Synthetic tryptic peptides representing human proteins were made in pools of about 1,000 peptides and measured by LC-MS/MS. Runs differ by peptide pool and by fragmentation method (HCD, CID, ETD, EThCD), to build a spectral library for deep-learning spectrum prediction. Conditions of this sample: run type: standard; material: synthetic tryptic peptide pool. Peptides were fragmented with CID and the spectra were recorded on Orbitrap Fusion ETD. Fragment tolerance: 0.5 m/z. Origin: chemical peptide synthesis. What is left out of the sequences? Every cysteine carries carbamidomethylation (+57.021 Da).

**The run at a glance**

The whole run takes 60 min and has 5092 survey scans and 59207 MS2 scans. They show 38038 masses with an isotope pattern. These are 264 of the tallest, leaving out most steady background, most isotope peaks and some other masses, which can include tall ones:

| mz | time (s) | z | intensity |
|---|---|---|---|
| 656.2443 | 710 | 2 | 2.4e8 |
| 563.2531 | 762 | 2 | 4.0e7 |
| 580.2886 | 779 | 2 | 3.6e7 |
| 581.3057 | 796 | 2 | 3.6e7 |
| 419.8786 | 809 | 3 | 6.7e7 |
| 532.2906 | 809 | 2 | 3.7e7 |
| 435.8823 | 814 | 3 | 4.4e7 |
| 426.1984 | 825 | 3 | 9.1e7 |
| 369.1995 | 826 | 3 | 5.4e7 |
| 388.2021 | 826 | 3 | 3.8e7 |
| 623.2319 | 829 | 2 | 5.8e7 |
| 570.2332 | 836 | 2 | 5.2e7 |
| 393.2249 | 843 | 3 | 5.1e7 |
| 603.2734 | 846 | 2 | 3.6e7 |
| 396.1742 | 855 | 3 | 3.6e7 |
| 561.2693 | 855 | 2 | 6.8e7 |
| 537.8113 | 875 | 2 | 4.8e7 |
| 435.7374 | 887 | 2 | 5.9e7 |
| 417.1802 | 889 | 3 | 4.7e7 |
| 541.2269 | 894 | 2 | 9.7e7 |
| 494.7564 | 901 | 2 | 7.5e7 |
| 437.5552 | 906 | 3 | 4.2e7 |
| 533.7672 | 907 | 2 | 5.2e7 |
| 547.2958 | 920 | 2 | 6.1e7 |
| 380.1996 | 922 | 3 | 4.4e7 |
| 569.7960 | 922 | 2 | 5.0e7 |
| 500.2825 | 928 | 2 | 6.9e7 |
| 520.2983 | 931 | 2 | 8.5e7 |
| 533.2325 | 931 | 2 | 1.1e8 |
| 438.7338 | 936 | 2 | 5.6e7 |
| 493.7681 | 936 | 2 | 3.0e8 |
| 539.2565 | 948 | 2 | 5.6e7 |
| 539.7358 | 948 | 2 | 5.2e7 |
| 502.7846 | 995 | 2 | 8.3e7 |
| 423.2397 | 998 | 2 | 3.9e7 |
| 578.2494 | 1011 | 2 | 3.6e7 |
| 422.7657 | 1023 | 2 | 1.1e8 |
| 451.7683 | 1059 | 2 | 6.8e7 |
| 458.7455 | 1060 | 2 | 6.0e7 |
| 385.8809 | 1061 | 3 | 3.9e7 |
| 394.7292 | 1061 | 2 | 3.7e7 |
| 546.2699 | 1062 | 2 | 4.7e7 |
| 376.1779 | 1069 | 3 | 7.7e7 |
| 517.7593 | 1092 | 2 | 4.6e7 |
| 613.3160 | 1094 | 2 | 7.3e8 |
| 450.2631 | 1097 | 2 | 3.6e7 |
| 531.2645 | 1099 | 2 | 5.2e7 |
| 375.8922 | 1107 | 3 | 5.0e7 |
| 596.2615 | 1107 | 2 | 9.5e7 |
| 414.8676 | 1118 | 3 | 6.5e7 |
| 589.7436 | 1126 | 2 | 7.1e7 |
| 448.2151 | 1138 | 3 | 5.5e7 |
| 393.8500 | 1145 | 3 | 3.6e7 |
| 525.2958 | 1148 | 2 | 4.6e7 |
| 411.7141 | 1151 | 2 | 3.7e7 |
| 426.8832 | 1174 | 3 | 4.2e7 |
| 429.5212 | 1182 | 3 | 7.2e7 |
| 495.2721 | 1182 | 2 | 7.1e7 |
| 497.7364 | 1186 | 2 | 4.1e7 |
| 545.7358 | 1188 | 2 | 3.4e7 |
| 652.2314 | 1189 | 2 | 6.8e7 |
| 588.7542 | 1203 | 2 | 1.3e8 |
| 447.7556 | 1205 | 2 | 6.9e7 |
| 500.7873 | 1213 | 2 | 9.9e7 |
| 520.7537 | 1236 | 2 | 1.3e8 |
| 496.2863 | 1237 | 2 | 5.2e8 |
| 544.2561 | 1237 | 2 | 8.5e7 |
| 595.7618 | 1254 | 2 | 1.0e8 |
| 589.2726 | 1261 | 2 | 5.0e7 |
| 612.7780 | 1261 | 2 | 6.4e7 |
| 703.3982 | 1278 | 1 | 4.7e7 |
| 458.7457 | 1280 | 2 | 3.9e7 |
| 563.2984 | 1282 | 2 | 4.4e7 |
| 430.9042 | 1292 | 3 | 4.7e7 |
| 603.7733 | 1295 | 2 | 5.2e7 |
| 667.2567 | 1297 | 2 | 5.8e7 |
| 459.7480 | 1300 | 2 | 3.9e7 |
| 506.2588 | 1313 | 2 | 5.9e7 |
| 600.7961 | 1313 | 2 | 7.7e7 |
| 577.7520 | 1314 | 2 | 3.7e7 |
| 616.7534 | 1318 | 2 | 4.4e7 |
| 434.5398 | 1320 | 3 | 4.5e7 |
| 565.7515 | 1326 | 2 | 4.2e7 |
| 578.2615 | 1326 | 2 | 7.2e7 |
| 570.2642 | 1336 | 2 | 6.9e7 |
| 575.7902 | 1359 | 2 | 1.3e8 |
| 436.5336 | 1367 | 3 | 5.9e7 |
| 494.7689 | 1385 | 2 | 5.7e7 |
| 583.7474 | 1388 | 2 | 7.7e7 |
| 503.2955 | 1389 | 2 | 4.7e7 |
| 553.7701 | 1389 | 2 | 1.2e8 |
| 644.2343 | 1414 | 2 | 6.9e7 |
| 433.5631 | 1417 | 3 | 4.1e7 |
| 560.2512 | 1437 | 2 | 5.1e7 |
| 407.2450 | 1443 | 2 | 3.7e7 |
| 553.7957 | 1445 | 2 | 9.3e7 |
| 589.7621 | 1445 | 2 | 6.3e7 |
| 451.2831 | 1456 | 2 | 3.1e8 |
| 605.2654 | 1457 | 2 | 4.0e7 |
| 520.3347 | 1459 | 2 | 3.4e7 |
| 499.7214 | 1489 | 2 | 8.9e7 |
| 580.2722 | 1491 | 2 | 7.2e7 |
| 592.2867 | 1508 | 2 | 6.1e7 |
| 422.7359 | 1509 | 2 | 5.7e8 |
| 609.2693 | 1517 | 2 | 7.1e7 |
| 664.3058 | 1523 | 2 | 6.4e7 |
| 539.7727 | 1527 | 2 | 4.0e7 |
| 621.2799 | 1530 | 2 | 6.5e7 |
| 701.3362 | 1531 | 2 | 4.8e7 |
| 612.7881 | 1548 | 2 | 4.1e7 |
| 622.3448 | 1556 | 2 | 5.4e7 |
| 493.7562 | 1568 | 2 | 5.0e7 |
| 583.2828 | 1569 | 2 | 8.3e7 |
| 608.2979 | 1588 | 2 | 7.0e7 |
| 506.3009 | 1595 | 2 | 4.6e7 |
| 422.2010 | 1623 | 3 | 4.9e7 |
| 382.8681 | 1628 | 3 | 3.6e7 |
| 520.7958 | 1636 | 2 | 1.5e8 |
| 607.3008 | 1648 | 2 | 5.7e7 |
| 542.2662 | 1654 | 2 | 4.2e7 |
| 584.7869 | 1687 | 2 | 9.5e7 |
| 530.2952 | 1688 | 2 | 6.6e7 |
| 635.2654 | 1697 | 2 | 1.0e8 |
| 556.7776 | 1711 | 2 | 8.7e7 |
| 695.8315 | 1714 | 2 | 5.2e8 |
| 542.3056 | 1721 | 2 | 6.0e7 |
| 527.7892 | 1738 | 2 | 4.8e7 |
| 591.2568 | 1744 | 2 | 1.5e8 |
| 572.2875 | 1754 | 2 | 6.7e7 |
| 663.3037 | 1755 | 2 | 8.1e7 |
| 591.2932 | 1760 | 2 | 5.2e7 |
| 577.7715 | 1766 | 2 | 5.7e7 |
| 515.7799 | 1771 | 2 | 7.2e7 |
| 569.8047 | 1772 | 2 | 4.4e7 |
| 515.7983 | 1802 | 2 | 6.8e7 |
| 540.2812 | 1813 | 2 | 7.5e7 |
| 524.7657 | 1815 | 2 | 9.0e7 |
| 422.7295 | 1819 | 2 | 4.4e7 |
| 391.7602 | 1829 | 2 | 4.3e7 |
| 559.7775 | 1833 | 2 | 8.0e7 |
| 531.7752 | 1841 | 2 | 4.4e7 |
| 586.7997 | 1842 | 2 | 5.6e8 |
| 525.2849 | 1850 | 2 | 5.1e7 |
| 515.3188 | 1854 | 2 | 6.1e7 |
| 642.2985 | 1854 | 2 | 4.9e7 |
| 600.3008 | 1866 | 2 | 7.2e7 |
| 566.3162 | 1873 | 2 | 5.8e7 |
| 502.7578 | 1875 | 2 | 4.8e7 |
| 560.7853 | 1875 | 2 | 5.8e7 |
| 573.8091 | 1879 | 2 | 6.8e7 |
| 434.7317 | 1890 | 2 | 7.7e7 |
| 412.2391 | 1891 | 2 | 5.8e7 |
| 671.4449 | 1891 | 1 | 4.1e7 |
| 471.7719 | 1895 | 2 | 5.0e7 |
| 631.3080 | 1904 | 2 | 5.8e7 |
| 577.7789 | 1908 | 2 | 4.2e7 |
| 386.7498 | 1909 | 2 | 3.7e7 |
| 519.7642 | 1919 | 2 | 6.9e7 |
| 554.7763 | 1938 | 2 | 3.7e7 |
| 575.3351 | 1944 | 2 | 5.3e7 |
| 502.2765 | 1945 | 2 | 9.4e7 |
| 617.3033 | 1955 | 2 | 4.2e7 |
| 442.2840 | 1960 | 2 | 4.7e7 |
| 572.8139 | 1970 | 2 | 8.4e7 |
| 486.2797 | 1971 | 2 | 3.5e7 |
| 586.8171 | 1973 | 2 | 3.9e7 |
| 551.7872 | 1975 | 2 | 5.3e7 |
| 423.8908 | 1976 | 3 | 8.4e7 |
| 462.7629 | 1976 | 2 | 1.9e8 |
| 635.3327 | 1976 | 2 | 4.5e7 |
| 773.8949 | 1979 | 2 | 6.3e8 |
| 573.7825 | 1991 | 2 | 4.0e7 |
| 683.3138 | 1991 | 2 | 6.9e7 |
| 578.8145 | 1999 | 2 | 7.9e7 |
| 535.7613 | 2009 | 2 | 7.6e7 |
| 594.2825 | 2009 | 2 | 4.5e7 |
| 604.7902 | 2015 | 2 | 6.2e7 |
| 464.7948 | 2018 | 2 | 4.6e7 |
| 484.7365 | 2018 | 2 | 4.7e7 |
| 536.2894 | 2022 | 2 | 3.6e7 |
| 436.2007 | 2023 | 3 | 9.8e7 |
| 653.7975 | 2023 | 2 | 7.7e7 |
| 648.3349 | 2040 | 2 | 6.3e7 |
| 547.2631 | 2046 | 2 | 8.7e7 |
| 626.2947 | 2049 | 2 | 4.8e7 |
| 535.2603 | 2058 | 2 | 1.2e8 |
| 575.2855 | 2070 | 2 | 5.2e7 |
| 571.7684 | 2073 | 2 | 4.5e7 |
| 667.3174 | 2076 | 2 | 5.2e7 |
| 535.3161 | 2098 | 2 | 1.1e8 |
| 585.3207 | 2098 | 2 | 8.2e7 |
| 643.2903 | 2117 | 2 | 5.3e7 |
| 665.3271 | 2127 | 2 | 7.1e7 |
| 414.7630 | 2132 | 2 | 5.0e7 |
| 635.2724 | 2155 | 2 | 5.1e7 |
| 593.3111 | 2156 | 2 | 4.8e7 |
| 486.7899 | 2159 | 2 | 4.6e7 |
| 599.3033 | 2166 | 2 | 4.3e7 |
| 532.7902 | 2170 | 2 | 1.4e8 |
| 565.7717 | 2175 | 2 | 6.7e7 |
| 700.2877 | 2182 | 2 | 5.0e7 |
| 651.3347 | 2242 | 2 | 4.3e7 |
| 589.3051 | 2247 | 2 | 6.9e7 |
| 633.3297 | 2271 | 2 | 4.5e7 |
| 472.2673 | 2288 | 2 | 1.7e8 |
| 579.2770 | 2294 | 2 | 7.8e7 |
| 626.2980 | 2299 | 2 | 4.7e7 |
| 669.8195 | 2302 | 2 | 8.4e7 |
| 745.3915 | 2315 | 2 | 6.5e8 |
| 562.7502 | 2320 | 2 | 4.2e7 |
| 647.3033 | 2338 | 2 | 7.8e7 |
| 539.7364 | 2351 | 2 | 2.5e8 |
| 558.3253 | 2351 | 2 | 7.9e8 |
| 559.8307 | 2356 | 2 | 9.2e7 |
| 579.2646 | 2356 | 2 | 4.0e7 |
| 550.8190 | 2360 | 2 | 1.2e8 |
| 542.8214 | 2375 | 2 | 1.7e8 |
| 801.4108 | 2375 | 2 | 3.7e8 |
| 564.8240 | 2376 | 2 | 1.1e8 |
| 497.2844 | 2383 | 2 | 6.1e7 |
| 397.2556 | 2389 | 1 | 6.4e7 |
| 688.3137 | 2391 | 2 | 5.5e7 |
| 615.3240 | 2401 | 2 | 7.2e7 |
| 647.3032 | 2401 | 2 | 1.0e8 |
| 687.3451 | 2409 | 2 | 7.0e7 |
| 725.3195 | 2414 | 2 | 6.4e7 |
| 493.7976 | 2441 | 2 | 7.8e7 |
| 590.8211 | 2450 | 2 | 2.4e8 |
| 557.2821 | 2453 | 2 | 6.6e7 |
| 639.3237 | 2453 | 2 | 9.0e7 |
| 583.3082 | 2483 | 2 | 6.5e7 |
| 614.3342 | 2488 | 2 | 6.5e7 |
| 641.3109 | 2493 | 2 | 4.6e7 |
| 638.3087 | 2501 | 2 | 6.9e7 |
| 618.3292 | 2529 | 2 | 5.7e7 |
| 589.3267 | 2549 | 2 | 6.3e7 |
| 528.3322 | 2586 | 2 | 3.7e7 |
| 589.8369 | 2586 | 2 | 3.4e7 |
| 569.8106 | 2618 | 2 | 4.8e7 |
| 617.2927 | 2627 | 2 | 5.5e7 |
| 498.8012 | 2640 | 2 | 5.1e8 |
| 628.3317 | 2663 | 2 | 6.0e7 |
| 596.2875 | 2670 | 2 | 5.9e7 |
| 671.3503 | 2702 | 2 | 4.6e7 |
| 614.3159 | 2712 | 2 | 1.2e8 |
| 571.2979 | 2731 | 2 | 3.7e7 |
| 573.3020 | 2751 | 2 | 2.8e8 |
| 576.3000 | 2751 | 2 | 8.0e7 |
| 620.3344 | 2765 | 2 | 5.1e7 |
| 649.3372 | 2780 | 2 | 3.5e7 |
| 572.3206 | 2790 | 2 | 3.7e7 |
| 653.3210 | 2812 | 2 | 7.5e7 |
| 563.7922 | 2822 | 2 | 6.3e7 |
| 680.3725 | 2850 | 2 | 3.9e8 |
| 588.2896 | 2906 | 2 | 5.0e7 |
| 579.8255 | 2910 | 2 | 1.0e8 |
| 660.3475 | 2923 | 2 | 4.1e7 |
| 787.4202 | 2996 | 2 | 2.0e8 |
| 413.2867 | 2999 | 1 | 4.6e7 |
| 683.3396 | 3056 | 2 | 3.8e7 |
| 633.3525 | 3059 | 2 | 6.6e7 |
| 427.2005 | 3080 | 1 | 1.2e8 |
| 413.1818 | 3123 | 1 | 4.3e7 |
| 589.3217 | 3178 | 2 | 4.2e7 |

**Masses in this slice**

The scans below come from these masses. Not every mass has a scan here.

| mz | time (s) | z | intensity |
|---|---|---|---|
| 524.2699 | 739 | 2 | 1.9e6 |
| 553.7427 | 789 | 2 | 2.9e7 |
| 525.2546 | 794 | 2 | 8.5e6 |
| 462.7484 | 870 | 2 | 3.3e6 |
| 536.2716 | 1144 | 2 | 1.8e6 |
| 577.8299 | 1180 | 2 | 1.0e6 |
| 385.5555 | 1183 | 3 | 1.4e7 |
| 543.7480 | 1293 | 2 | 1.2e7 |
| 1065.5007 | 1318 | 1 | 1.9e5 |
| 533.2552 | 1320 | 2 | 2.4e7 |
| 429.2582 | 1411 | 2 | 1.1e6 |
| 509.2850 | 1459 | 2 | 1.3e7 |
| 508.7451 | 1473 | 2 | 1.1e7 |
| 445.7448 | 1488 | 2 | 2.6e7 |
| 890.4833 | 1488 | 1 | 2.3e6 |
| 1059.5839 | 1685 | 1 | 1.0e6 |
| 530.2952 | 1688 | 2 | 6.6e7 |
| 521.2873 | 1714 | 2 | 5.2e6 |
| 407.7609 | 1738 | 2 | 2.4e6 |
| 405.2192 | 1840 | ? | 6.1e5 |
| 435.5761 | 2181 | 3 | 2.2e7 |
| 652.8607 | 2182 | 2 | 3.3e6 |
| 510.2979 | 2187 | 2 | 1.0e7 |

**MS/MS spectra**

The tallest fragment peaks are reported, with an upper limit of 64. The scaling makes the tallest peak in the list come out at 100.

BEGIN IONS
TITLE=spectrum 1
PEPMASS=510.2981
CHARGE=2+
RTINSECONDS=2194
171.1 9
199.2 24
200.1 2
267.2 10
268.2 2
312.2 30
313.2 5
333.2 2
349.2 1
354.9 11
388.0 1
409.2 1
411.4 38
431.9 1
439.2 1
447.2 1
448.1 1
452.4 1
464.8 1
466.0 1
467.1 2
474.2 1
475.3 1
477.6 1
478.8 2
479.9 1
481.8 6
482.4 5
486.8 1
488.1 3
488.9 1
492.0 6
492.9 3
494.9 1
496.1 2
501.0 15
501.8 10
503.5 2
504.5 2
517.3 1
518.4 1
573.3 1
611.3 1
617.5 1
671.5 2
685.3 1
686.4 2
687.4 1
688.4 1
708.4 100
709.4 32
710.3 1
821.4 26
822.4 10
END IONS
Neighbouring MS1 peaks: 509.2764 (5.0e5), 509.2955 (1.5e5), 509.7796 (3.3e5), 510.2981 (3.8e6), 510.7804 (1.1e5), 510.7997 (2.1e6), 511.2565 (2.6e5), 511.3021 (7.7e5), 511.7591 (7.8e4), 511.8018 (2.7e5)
First choice: VVIPYVSSR (99%)
Assignments: {"y6": 708.4, "y6(2+)": 354.9, "y7": 821.4, "y7(2+)": 411.4, "b2": 199.2, "b3": 312.2, "a2": 171.1, "y6 13C": 709.4, "y7 13C": 822.4}

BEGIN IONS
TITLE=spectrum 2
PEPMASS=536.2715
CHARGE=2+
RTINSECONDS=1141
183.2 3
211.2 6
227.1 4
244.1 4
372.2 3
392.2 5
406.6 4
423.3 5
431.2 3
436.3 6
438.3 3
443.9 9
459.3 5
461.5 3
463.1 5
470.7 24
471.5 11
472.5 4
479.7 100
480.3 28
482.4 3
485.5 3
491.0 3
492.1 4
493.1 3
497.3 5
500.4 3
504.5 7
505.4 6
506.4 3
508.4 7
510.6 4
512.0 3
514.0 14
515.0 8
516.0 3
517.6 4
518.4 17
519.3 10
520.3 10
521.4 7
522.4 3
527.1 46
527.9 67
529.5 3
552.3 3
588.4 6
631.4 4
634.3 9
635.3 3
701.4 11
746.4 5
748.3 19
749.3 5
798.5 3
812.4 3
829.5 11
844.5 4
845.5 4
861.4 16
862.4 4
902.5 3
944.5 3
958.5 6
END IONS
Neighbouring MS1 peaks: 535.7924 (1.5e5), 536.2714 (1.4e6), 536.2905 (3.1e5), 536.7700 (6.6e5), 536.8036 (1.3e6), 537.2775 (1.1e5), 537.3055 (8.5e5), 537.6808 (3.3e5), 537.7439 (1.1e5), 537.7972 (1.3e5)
First choice: IPLNNGAGCR (95%)
Assignments: {"y3": 392.2, "y6": 634.3, "y7": 748.3, "y8": 861.4, "y8(2+)": 431.2, "y9": 958.5, "y9(2+)": 479.7, "b2": 211.2, "b4": 438.3, "b5": 552.3, "y8-NH3": 844.5, "a2": 183.2, "precursor-H2O(2+)": 527.1, "y6 13C": 635.3, "y7 13C": 749.3, "y8 13C": 862.4}

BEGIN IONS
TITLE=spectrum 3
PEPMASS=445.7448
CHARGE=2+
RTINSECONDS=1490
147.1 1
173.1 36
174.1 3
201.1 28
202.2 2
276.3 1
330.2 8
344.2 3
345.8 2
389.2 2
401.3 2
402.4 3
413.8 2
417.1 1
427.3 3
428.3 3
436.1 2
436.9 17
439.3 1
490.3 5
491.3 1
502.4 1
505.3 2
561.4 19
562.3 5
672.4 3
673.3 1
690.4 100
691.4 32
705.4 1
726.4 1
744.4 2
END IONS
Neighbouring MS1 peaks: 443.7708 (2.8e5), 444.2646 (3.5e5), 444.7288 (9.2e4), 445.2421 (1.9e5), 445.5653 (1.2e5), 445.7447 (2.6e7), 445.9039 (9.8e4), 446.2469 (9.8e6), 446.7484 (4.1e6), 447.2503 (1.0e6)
First choice: SLEATIEK (99%)
Assignments: {"y1": 147.1, "y3": 389.2, "y4": 490.3, "y5": 561.4, "y6": 690.4, "y7(2+)": 402.4, "b2": 201.1, "b3": 330.2, "b4": 401.3, "b7": 744.4, "y6-H2O": 672.4, "b7-H2O": 726.4, "a2": 173.1, "precursor-H2O(2+)": 436.9, "y4 13C": 491.3, "y5 13C": 562.3, "y6 13C": 691.4}

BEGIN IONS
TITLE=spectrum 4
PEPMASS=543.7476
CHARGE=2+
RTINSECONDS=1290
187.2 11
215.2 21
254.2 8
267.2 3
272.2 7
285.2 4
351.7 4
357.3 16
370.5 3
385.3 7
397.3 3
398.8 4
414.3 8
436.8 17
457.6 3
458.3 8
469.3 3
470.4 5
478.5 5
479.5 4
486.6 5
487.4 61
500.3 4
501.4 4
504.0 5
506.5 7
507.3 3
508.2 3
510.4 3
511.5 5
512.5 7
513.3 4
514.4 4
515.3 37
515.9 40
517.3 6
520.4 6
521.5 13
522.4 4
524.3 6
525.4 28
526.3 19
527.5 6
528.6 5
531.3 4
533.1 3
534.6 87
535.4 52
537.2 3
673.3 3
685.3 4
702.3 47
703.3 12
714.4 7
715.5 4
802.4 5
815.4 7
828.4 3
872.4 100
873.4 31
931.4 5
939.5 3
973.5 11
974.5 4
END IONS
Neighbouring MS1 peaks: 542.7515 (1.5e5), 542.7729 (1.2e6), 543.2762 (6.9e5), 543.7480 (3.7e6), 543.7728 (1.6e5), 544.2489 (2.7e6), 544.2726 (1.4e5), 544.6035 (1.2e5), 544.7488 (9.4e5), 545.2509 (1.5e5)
First choice: ITGLCQEEH (99%)
Assignments: {"y2": 285.2, "y3": 414.3, "y5": 702.3, "y5(2+)": 351.7, "y6": 815.4, "y7": 872.4, "y7(2+)": 436.8, "y8": 973.5, "y8(2+)": 487.4, "b2": 215.2, "b3": 272.2, "b4": 385.3, "b6": 673.3, "b7": 802.4, "b8": 931.4, "y2-H2O": 267.2, "y4-H2O": 524.3, "y5-NH3": 685.3, "b3-H2O": 254.2, "a2": 187.2, "a4": 357.3, "a5": 517.3, "precursor-H2O(2+)": 534.6, "y5 13C": 703.3, "y7 13C": 873.4, "y8 13C": 974.5}

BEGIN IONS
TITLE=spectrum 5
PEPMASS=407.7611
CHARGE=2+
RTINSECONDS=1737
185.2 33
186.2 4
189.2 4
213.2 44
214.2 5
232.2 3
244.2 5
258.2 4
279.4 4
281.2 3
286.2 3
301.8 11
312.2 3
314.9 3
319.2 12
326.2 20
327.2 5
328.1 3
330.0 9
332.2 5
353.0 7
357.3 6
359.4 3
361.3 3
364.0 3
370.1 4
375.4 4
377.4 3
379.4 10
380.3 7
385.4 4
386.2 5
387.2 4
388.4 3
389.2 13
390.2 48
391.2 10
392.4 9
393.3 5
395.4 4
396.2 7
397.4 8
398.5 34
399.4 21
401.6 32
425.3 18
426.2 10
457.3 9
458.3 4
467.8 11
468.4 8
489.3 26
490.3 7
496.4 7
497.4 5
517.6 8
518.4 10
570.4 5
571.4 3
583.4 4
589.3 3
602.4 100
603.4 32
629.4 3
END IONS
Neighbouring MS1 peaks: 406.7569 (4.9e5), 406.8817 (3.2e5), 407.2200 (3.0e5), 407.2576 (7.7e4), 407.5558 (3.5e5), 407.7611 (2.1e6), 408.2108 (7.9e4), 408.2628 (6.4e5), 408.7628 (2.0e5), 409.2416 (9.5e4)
First choice: LVLVASGR (99%)
Assignments: {"y2": 232.2, "y3": 319.2, "y4": 390.2, "y5": 489.3, "y6": 602.4, "y6(2+)": 301.8, "b2": 213.2, "b3": 326.2, "b4": 425.3, "b5": 496.4, "b6": 583.4, "a2": 185.2, "a4": 397.4, "a5": 468.4, "precursor-H2O(2+)": 398.5, "y4 13C": 391.2, "y5 13C": 490.3, "y6 13C": 603.4}

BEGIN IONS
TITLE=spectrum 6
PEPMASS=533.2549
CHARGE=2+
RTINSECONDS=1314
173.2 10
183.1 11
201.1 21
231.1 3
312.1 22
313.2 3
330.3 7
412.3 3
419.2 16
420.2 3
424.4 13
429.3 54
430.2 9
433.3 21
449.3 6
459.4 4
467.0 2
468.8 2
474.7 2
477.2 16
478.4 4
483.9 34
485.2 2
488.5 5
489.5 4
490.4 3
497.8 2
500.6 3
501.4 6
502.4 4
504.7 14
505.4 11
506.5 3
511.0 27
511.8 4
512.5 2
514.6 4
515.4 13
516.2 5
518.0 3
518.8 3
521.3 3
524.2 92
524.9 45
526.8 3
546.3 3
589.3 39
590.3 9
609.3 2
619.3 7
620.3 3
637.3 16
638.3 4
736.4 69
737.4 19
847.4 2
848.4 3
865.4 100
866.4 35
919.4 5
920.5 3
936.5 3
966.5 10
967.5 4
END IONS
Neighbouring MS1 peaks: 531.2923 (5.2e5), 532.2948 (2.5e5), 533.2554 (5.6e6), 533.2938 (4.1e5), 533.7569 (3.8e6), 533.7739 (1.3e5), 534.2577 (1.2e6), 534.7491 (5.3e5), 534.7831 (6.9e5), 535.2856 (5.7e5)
First choice: VTEFCPNAK (99%)
Assignments: {"y4": 429.3, "y5": 589.3, "y6": 736.4, "y7": 865.4, "y7(2+)": 433.3, "y8": 966.5, "y8(2+)": 483.9, "b2": 201.1, "b3": 330.3, "b4": 477.2, "b5": 637.3, "b8": 919.4, "y4-NH3": 412.3, "y7-H2O": 847.4, "y7-H2O(2+)": 424.4, "b2-H2O": 183.1, "b3-H2O": 312.1, "b5-H2O": 619.3, "a2": 173.2, "a4": 449.3, "a5": 609.3, "precursor-H2O(2+)": 524.2, "y4 13C": 430.2, "b4 13C": 478.4, "y5 13C": 590.3, "b5-H2O 13C": 620.3, "b5 13C": 638.3, "y6 13C": 737.4, "y7 13C": 866.4, "b8 13C": 920.5, "y8 13C": 967.5}

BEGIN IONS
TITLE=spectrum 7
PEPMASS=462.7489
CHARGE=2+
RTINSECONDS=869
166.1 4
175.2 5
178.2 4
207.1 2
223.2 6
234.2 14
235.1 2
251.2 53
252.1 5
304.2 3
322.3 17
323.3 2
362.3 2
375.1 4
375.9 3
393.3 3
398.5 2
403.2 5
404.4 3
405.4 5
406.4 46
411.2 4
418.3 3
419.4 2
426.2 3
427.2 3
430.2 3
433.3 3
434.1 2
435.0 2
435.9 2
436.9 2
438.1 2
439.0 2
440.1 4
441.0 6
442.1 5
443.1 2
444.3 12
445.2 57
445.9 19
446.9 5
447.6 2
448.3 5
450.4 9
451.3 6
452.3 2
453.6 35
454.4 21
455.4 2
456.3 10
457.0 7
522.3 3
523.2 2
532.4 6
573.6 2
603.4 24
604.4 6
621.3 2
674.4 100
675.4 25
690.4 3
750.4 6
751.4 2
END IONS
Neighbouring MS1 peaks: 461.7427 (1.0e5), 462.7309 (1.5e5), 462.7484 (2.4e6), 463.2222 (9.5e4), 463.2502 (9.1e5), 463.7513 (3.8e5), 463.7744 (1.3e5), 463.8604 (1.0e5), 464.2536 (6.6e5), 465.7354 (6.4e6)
First choice: LHAAEVER (95%)
Assignments: {"y1": 175.2, "y3": 403.2, "y4": 532.4, "y5": 603.4, "y6": 674.4, "y7(2+)": 406.4, "b2": 251.2, "b3": 322.3, "b4": 393.3, "b5": 522.3, "b7": 750.4, "b2-NH3": 234.2, "a2": 223.2, "precursor-H2O(2+)": 453.6, "y5 13C": 604.4, "y6 13C": 675.4, "b7 13C": 751.4}

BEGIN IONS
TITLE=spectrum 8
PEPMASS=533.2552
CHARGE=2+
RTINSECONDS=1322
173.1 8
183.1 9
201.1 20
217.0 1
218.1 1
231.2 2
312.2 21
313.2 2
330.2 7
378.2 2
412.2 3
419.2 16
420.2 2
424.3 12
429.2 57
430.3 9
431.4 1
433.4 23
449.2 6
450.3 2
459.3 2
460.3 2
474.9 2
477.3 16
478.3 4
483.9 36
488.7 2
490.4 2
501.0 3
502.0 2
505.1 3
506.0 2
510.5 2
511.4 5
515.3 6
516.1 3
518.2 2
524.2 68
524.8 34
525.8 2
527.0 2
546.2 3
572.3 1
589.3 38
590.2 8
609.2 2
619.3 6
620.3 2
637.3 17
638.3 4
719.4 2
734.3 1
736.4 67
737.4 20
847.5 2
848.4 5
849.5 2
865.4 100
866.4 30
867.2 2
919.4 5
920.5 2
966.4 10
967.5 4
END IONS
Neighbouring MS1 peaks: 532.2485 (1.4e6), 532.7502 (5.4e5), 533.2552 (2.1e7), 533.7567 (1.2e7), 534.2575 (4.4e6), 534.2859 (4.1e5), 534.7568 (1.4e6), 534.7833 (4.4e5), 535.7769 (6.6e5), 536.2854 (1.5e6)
Same precursor as scan 6 and at about the same time. The peaks in common include that scan's b8, y4, y5, y6, y7, y7(2+), y8 and y8(2+).
First choice: VTEFCPNAK (99%)
Assignments: {"y4": 429.2, "y5": 589.3, "y6": 736.4, "y7": 865.4, "y7(2+)": 433.4, "y8": 966.4, "y8(2+)": 483.9, "b2": 201.1, "b3": 330.2, "b4": 477.3, "b5": 637.3, "b6": 734.3, "b8": 919.4, "y4-NH3": 412.2, "y7-H2O": 847.5, "y7-H2O(2+)": 424.3, "b2-H2O": 183.1, "b3-H2O": 312.2, "b4-H2O": 459.3, "b5-H2O": 619.3, "a2": 173.1, "a4": 449.2, "a5": 609.2, "precursor-H2O(2+)": 524.2, "y4 13C": 430.3, "b4 13C": 478.3, "y5 13C": 590.2, "b5-H2O 13C": 620.3, "b5 13C": 638.3, "y6 13C": 737.4, "y7 13C": 866.4, "b8 13C": 920.5, "y8 13C": 967.5}

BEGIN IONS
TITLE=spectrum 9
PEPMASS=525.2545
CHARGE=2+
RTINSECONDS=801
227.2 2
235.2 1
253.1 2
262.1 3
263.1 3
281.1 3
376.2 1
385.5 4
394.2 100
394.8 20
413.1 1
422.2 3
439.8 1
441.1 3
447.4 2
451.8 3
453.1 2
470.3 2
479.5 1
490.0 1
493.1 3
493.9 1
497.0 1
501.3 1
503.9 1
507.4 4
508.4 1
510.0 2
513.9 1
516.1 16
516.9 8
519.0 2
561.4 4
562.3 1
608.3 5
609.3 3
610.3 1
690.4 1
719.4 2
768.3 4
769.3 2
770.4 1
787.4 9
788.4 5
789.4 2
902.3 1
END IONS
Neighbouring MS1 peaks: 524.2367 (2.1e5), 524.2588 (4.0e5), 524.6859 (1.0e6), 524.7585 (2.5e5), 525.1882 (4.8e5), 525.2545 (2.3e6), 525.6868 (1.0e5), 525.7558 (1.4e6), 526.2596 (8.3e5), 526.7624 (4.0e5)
First choice: FDPENSKGR (98%)
Assignments: {"y5": 561.4, "y7": 787.4, "y7(2+)": 394.2, "y8(2+)": 451.8, "precursor-H2O(2+)": 516.1, "y5 13C": 562.3, "y7 13C": 788.4}

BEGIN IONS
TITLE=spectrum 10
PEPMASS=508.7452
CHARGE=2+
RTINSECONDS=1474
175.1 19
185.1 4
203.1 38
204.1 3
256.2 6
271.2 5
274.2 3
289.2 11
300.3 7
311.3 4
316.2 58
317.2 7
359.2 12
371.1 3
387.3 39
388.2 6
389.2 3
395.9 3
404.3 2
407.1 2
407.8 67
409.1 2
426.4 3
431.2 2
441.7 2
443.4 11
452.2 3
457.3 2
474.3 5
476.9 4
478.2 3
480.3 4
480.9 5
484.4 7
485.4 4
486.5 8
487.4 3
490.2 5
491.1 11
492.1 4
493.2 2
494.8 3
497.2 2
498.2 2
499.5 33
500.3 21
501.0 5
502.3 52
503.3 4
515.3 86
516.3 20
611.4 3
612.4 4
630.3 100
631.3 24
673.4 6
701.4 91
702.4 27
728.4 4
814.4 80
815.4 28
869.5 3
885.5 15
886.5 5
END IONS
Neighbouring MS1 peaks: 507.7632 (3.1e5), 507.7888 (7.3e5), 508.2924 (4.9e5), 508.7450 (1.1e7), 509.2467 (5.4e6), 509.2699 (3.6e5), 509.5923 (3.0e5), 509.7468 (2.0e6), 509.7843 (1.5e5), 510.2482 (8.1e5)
First choice: MALADPENR (99%)
Assignments: {"y2": 289.2, "y4": 515.3, "y5": 630.3, "y6": 701.4, "y7": 814.4, "y7(2+)": 407.8, "y8": 885.5, "y8(2+)": 443.4, "b2": 203.1, "b3": 316.2, "b4": 387.3, "b5": 502.3, "b7": 728.4, "y2-H2O": 271.2, "b2-H2O": 185.1, "a4": 359.2, "a5": 474.3, "a2 or y1": 175.1, "precursor-H2O(2+)": 499.5, "b4 13C": 388.2, "b5 13C": 503.3, "y4 13C": 516.3, "y5 13C": 631.3, "y6 13C": 702.4, "y7 13C": 815.4, "y8 13C": 886.5}

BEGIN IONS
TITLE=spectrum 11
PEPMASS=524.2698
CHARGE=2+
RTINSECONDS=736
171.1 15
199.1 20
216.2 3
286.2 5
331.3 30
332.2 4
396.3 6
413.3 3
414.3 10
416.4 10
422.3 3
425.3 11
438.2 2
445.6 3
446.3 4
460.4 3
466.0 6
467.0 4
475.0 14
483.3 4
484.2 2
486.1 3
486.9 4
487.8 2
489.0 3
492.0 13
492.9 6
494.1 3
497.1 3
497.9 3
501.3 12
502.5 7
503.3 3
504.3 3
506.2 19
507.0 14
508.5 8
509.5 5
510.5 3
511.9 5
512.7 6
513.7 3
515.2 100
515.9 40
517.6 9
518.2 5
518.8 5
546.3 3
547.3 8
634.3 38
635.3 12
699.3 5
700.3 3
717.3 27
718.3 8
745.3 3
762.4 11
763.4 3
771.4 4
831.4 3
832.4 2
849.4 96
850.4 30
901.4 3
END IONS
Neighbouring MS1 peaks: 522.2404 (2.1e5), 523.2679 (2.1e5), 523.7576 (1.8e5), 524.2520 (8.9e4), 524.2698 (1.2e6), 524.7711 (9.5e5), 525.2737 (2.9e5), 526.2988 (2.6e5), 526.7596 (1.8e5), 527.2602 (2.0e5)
First choice: VVSQSTDPSK (99%)
Assignments: {"y3": 331.3, "y4": 446.3, "y5": 547.3, "y6": 634.3, "y7": 762.4, "y8": 849.4, "y8(2+)": 425.3, "y9(2+)": 475.0, "b2": 199.1, "b3": 286.2, "b4": 414.3, "b5": 501.3, "b7": 717.3, "b9": 901.4, "y2-H2O": 216.2, "y7-NH3": 745.3, "y8-H2O": 831.4, "y8-H2O(2+)": 416.4, "b4-H2O": 396.3, "b5-H2O": 483.3, "b7-H2O": 699.3, "a2": 171.1, "precursor-H2O(2+)": 515.2, "y6 13C": 635.3, "b7 13C": 718.3, "y7 13C": 763.4, "y8 13C": 850.4}

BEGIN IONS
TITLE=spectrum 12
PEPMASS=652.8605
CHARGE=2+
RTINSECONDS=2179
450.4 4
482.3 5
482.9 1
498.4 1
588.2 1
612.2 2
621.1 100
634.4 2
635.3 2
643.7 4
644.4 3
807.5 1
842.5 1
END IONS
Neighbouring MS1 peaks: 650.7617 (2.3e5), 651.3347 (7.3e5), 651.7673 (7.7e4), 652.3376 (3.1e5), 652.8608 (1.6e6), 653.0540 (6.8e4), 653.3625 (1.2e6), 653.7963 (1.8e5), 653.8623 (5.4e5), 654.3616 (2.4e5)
First choice: ILDRWSVM(ox)IR (85%)
Assignments: {"y5": 621.1, "y7(2+)": 482.3}

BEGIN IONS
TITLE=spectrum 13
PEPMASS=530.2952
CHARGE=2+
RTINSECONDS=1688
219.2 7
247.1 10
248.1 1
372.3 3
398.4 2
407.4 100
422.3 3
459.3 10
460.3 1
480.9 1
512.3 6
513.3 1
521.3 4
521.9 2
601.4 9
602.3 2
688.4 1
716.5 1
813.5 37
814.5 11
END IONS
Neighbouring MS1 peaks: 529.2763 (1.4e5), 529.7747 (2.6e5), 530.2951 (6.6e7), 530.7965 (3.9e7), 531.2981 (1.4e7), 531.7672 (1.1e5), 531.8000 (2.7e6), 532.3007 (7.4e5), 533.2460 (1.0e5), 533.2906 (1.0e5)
First choice: VFPSVASPQK (99%)
Assignments: {"y3": 372.3, "y4": 459.3, "y8": 813.5, "y8(2+)": 407.4, "b2": 247.1, "b6": 601.4, "b7": 688.4, "a2": 219.2, "precursor-H2O(2+)": 521.3, "y4 13C": 460.3, "b6 13C": 602.3, "y8 13C": 814.5}

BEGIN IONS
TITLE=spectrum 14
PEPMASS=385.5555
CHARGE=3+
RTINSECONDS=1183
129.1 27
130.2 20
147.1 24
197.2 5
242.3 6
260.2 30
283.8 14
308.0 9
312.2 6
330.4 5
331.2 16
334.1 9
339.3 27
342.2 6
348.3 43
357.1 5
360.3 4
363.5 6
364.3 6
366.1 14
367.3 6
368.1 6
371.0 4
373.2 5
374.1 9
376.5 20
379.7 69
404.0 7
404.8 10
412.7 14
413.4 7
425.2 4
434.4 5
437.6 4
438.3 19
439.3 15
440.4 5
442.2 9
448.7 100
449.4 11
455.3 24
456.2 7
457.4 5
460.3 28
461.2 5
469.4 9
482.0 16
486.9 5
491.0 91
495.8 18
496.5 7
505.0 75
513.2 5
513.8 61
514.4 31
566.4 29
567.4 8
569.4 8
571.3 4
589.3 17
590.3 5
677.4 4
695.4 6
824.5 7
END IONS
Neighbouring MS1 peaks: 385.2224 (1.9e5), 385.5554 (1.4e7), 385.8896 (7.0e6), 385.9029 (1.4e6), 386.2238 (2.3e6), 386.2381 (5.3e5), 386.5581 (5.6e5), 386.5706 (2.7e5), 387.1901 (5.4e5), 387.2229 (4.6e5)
First choice: (pyro)-QLRGKEEALK (99%)
Assignments: {"y1": 147.1, "y2": 260.2, "y3": 331.2, "y4": 460.3, "y5": 589.3, "b4": 438.3, "b5": 566.4, "b5(2+)": 283.8, "b6": 695.4, "b6(2+)": 348.3, "b7": 824.5, "b7(2+)": 412.7, "b8(2+)": 448.7, "b9(2+)": 505.0, "y1-H2O": 129.1, "y2-H2O": 242.3, "y4-H2O": 442.2, "b3-NH3": 364.3, "b6-H2O": 677.4, "b6-H2O(2+)": 339.3, "b9-H2O(2+)": 495.8, "a2": 197.2, "precursor-H2O(3+)": 379.7, "y4 13C": 461.2, "b5 13C": 567.4, "y5 13C": 590.3}

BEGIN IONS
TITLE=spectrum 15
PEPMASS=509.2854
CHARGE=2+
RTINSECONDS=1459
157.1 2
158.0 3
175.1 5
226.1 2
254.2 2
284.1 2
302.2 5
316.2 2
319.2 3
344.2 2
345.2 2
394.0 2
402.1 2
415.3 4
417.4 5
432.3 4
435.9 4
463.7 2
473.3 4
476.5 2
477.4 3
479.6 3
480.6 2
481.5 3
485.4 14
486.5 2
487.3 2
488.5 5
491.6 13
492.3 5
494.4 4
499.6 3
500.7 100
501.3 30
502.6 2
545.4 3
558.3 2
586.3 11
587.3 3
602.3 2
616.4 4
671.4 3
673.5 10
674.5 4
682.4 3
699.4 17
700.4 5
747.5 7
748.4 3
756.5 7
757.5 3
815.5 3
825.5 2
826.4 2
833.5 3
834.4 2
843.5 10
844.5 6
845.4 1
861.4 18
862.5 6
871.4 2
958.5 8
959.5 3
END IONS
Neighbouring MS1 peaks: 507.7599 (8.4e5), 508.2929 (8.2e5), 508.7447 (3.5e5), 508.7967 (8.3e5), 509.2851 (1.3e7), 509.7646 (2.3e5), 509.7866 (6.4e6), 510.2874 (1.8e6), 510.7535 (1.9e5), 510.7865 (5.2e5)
First choice: RNMALLGSR (99%)
Assignments: {"y1": 175.1, "y3": 319.2, "y4": 432.3, "y5": 545.4, "y6": 616.4, "y7": 747.5, "y8": 861.4, "b4": 473.3, "b5": 586.3, "b6": 699.4, "b7": 756.5, "b8": 843.5, "y1-H2O": 157.1, "y3-NH3": 302.2, "y4-NH3": 415.3, "b2-NH3": 254.2, "b6-NH3": 682.4, "b8-H2O": 825.5, "a6": 671.4, "a8": 815.5, "precursor-H2O(2+)": 500.7, "b5 13C": 587.3, "b6 13C": 700.4, "y7 13C": 748.4, "b7 13C": 757.5, "y8 13C": 862.5}

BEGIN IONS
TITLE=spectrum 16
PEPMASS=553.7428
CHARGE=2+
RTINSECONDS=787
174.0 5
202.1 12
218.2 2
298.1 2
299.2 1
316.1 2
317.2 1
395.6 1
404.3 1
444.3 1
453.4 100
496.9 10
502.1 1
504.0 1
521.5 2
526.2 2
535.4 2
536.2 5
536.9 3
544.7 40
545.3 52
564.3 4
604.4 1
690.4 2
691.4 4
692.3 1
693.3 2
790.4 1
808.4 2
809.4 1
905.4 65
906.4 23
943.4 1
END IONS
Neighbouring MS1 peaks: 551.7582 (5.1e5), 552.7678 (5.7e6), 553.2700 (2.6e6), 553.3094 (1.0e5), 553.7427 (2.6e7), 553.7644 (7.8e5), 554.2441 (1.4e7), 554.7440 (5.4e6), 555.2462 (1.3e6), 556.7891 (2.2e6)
First choice: NSPDECSVAK (99%)
Assignments: {"y2": 218.2, "y4": 404.3, "y5": 564.3, "y7": 808.4, "y8": 905.4, "y8(2+)": 453.4, "y9(2+)": 496.9, "b2": 202.1, "a2": 174.0, "precursor-H2O(2+)": 544.7, "y7 13C": 809.4, "y8 13C": 906.4}

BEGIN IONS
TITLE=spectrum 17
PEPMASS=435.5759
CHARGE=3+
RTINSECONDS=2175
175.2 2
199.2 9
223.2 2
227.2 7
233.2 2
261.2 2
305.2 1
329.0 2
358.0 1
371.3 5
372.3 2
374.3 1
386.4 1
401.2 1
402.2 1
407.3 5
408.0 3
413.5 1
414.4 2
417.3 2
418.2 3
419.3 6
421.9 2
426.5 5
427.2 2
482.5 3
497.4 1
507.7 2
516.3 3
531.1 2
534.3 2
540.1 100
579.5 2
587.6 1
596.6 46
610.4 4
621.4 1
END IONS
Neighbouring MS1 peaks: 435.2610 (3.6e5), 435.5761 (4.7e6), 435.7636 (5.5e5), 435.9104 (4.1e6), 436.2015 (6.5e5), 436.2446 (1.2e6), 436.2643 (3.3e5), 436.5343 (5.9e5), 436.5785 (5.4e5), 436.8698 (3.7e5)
First choice: ILDRWSVM(ox)IR (99%)
Assignments: {"y1": 175.2, "y4": 534.3, "y7(2+)": 482.5, "y8(2+)": 540.1, "y9(2+)": 596.6, "b2": 227.2, "y3-H2O": 417.3, "y3-NH3": 418.2, "y4-H2O": 516.3, "a2": 199.2}

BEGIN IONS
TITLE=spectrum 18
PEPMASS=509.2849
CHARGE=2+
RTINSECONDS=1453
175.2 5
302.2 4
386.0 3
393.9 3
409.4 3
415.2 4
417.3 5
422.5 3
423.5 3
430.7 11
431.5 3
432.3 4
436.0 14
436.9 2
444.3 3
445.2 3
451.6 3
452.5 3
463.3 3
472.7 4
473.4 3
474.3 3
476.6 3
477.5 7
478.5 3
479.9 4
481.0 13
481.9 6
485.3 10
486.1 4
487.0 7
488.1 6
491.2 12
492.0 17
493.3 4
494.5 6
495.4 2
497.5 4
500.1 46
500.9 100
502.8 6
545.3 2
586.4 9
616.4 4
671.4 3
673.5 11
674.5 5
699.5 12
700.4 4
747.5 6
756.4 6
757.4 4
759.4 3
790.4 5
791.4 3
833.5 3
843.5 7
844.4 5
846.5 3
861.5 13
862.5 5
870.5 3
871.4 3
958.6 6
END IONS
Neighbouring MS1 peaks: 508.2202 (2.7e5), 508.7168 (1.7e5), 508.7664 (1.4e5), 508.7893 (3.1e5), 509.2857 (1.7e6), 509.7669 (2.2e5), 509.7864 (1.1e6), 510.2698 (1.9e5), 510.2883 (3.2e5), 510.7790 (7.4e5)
Same precursor as scan 15 and at about the same time. Recurring here: scan 15's b6, b7, y1, y4, y5, y6, y7 and y8.
First choice: RNMALLGSR (99%)
Assignments: {"y1": 175.2, "y4": 432.3, "y5": 545.3, "y6": 616.4, "y7": 747.5, "y8": 861.5, "b4": 473.4, "b5": 586.4, "b6": 699.5, "b7": 756.4, "y3-NH3": 302.2, "a6": 671.4, "precursor-H2O(2+)": 500.1, "b6 13C": 700.4, "b7 13C": 757.4, "y8 13C": 862.5}

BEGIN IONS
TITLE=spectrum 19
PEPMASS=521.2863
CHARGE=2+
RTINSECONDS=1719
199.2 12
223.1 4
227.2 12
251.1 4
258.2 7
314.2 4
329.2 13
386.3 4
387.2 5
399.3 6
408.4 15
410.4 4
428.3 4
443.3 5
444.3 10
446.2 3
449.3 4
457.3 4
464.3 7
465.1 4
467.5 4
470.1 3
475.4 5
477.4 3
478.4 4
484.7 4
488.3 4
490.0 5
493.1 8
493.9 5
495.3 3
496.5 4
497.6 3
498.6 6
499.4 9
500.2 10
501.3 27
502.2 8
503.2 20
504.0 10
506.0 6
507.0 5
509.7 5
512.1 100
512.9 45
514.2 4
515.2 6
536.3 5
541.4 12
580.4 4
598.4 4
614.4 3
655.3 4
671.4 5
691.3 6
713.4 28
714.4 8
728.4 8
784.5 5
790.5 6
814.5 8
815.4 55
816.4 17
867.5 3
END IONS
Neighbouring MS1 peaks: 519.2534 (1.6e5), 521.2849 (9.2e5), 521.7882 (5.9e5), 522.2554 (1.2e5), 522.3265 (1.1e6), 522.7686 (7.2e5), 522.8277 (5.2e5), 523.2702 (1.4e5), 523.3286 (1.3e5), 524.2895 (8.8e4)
First choice: LLSGGLGGPN(deam)R (98%)
Assignments: {"y3": 387.2, "y4": 444.3, "y5": 501.3, "y6": 614.4, "y7": 671.4, "y8": 728.4, "y9": 815.4, "y9(2+)": 408.4, "b2": 227.2, "b3": 314.2, "b5": 428.3, "b6": 541.4, "b7": 598.4, "b8": 655.3, "b10": 867.5, "b5-H2O": 410.4, "b7-H2O": 580.4, "a2": 199.2, "precursor-H2O(2+)": 512.1, "y5 13C": 502.2, "y9 13C": 816.4}

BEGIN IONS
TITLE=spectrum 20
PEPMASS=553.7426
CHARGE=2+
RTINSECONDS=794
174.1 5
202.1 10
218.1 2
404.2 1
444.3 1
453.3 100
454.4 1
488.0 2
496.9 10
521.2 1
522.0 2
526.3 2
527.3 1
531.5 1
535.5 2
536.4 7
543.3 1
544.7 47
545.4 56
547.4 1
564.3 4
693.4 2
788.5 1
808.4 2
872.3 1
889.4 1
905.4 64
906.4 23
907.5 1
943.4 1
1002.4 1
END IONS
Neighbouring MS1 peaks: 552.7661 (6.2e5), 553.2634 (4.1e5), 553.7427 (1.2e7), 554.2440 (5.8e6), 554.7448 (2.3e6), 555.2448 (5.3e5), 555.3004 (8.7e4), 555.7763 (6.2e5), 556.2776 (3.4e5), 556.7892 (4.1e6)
The same precursor as scan 16 and at about the same time. Recurring here: scan 16's b2, y5, y7, y8, y8(2+) and y9(2+).
First choice: NSPDECSVAK (99%)
Assignments: {"y5": 564.3, "y7": 808.4, "y8": 905.4, "y8(2+)": 453.3, "y9(2+)": 496.9, "b2": 202.1, "a2": 174.1, "precursor-H2O(2+)": 544.7, "y8 13C": 906.4}

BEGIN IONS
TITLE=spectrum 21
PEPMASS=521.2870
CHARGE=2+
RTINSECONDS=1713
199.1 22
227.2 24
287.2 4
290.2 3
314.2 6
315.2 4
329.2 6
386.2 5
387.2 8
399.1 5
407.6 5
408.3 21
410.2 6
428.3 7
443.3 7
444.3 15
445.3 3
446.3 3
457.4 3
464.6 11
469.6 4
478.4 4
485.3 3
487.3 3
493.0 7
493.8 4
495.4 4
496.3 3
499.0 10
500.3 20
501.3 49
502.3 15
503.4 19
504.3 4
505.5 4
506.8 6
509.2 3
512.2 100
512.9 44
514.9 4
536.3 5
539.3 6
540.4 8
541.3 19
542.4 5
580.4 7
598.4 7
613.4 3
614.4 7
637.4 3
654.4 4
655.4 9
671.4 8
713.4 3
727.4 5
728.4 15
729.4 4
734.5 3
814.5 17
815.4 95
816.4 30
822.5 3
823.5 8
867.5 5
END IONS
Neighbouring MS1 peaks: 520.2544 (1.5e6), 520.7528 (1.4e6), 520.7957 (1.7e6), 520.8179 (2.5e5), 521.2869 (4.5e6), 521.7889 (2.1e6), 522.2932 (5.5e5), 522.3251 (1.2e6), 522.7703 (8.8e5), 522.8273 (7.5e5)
The same precursor as scan 19 and at about the same time. Shared peaks include scan 19's y3, y4, y5, y6, y7, y8, y9 and y9(2+).
First choice: LLSGGLGGPN(deam)R (99%)
Assignments: {"y2": 290.2, "y3": 387.2, "y4": 444.3, "y5": 501.3, "y6": 614.4, "y7": 671.4, "y8": 728.4, "y9": 815.4, "y9(2+)": 408.3, "y10(2+)": 464.6, "b2": 227.2, "b3": 314.2, "b5": 428.3, "b6": 541.3, "b7": 598.4, "b8": 655.4, "b10": 867.5, "y7-NH3": 654.4, "b5-H2O": 410.2, "b7-H2O": 580.4, "b8-H2O": 637.4, "b9-H2O": 734.5, "a2": 199.1, "precursor-H2O(2+)": 512.2, "y4 13C": 445.3, "y5 13C": 502.3, "b6 13C": 542.4, "y8 13C": 729.4, "y9 13C": 816.4}

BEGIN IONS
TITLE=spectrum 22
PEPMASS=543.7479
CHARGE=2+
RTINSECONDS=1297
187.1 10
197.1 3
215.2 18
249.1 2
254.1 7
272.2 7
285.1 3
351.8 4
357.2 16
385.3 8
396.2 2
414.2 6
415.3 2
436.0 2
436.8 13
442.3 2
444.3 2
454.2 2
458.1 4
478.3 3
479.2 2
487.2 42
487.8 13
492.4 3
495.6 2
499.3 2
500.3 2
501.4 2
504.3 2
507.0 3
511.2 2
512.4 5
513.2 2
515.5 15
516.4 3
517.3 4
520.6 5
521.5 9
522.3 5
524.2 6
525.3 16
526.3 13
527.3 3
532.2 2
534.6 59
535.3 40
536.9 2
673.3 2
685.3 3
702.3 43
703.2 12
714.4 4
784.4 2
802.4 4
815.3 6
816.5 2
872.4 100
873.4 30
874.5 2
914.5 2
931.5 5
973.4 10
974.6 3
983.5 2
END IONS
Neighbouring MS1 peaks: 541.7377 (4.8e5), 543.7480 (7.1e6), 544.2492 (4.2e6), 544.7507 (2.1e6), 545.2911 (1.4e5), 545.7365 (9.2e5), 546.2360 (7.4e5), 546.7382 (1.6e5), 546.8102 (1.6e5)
Same precursor as scan 4 and at about the same time. Recurring here: that scan's y3, y5, y5(2+), y6, y7, y7(2+), y8 and y8(2+).
First choice: ITGLCQEEH (99%)
Assignments: {"y2": 285.1, "y3": 414.2, "y5": 702.3, "y5(2+)": 351.8, "y6": 815.3, "y7": 872.4, "y7(2+)": 436.8, "y8": 973.4, "y8(2+)": 487.2, "b2": 215.2, "b3": 272.2, "b4": 385.3, "b6": 673.3, "b7": 802.4, "b8": 931.5, "y3-H2O": 396.2, "y4-H2O": 524.2, "y5-NH3": 685.3, "b2-H2O": 197.1, "b3-H2O": 254.1, "b7-H2O": 784.4, "b8-NH3": 914.5, "a2": 187.1, "a4": 357.2, "a5": 517.3, "precursor-H2O(2+)": 534.6, "y5 13C": 703.2, "y6 13C": 816.5, "y7 13C": 873.4, "y8 13C": 974.6}

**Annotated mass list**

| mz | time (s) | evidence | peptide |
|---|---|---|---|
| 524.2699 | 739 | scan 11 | VVSQSTDPSK |
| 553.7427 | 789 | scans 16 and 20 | NSPDECSVAK |
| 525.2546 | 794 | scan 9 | FDPENSKGR |
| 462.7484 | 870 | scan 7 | LHAAEVER |
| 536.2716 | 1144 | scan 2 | IPLNNGAGCR |
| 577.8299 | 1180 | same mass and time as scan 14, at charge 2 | (pyro)-QLRGKEEALK |
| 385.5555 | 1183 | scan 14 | (pyro)-QLRGKEEALK |
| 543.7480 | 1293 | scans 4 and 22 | ITGLCQEEH |
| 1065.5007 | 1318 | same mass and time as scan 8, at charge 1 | VTEFCPNAK |
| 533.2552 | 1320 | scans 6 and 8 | VTEFCPNAK |
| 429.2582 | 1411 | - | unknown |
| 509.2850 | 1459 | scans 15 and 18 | RNMALLGSR |
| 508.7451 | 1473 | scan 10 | MALADPENR |
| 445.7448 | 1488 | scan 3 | SLEATIEK |
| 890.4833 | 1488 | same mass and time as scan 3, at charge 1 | SLEATIEK |
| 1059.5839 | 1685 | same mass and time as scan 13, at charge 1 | VFPSVASPQK |
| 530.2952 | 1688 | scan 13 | VFPSVASPQK |
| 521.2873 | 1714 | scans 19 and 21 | LLSGGLGGPN(deam)R |
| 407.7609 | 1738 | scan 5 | LVLVASGR |
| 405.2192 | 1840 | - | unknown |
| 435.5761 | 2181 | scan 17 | ILDRWSVM(ox)IR |
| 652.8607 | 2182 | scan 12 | ILDRWSVM(ox)IR |
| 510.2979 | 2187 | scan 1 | VVIPYVSSR |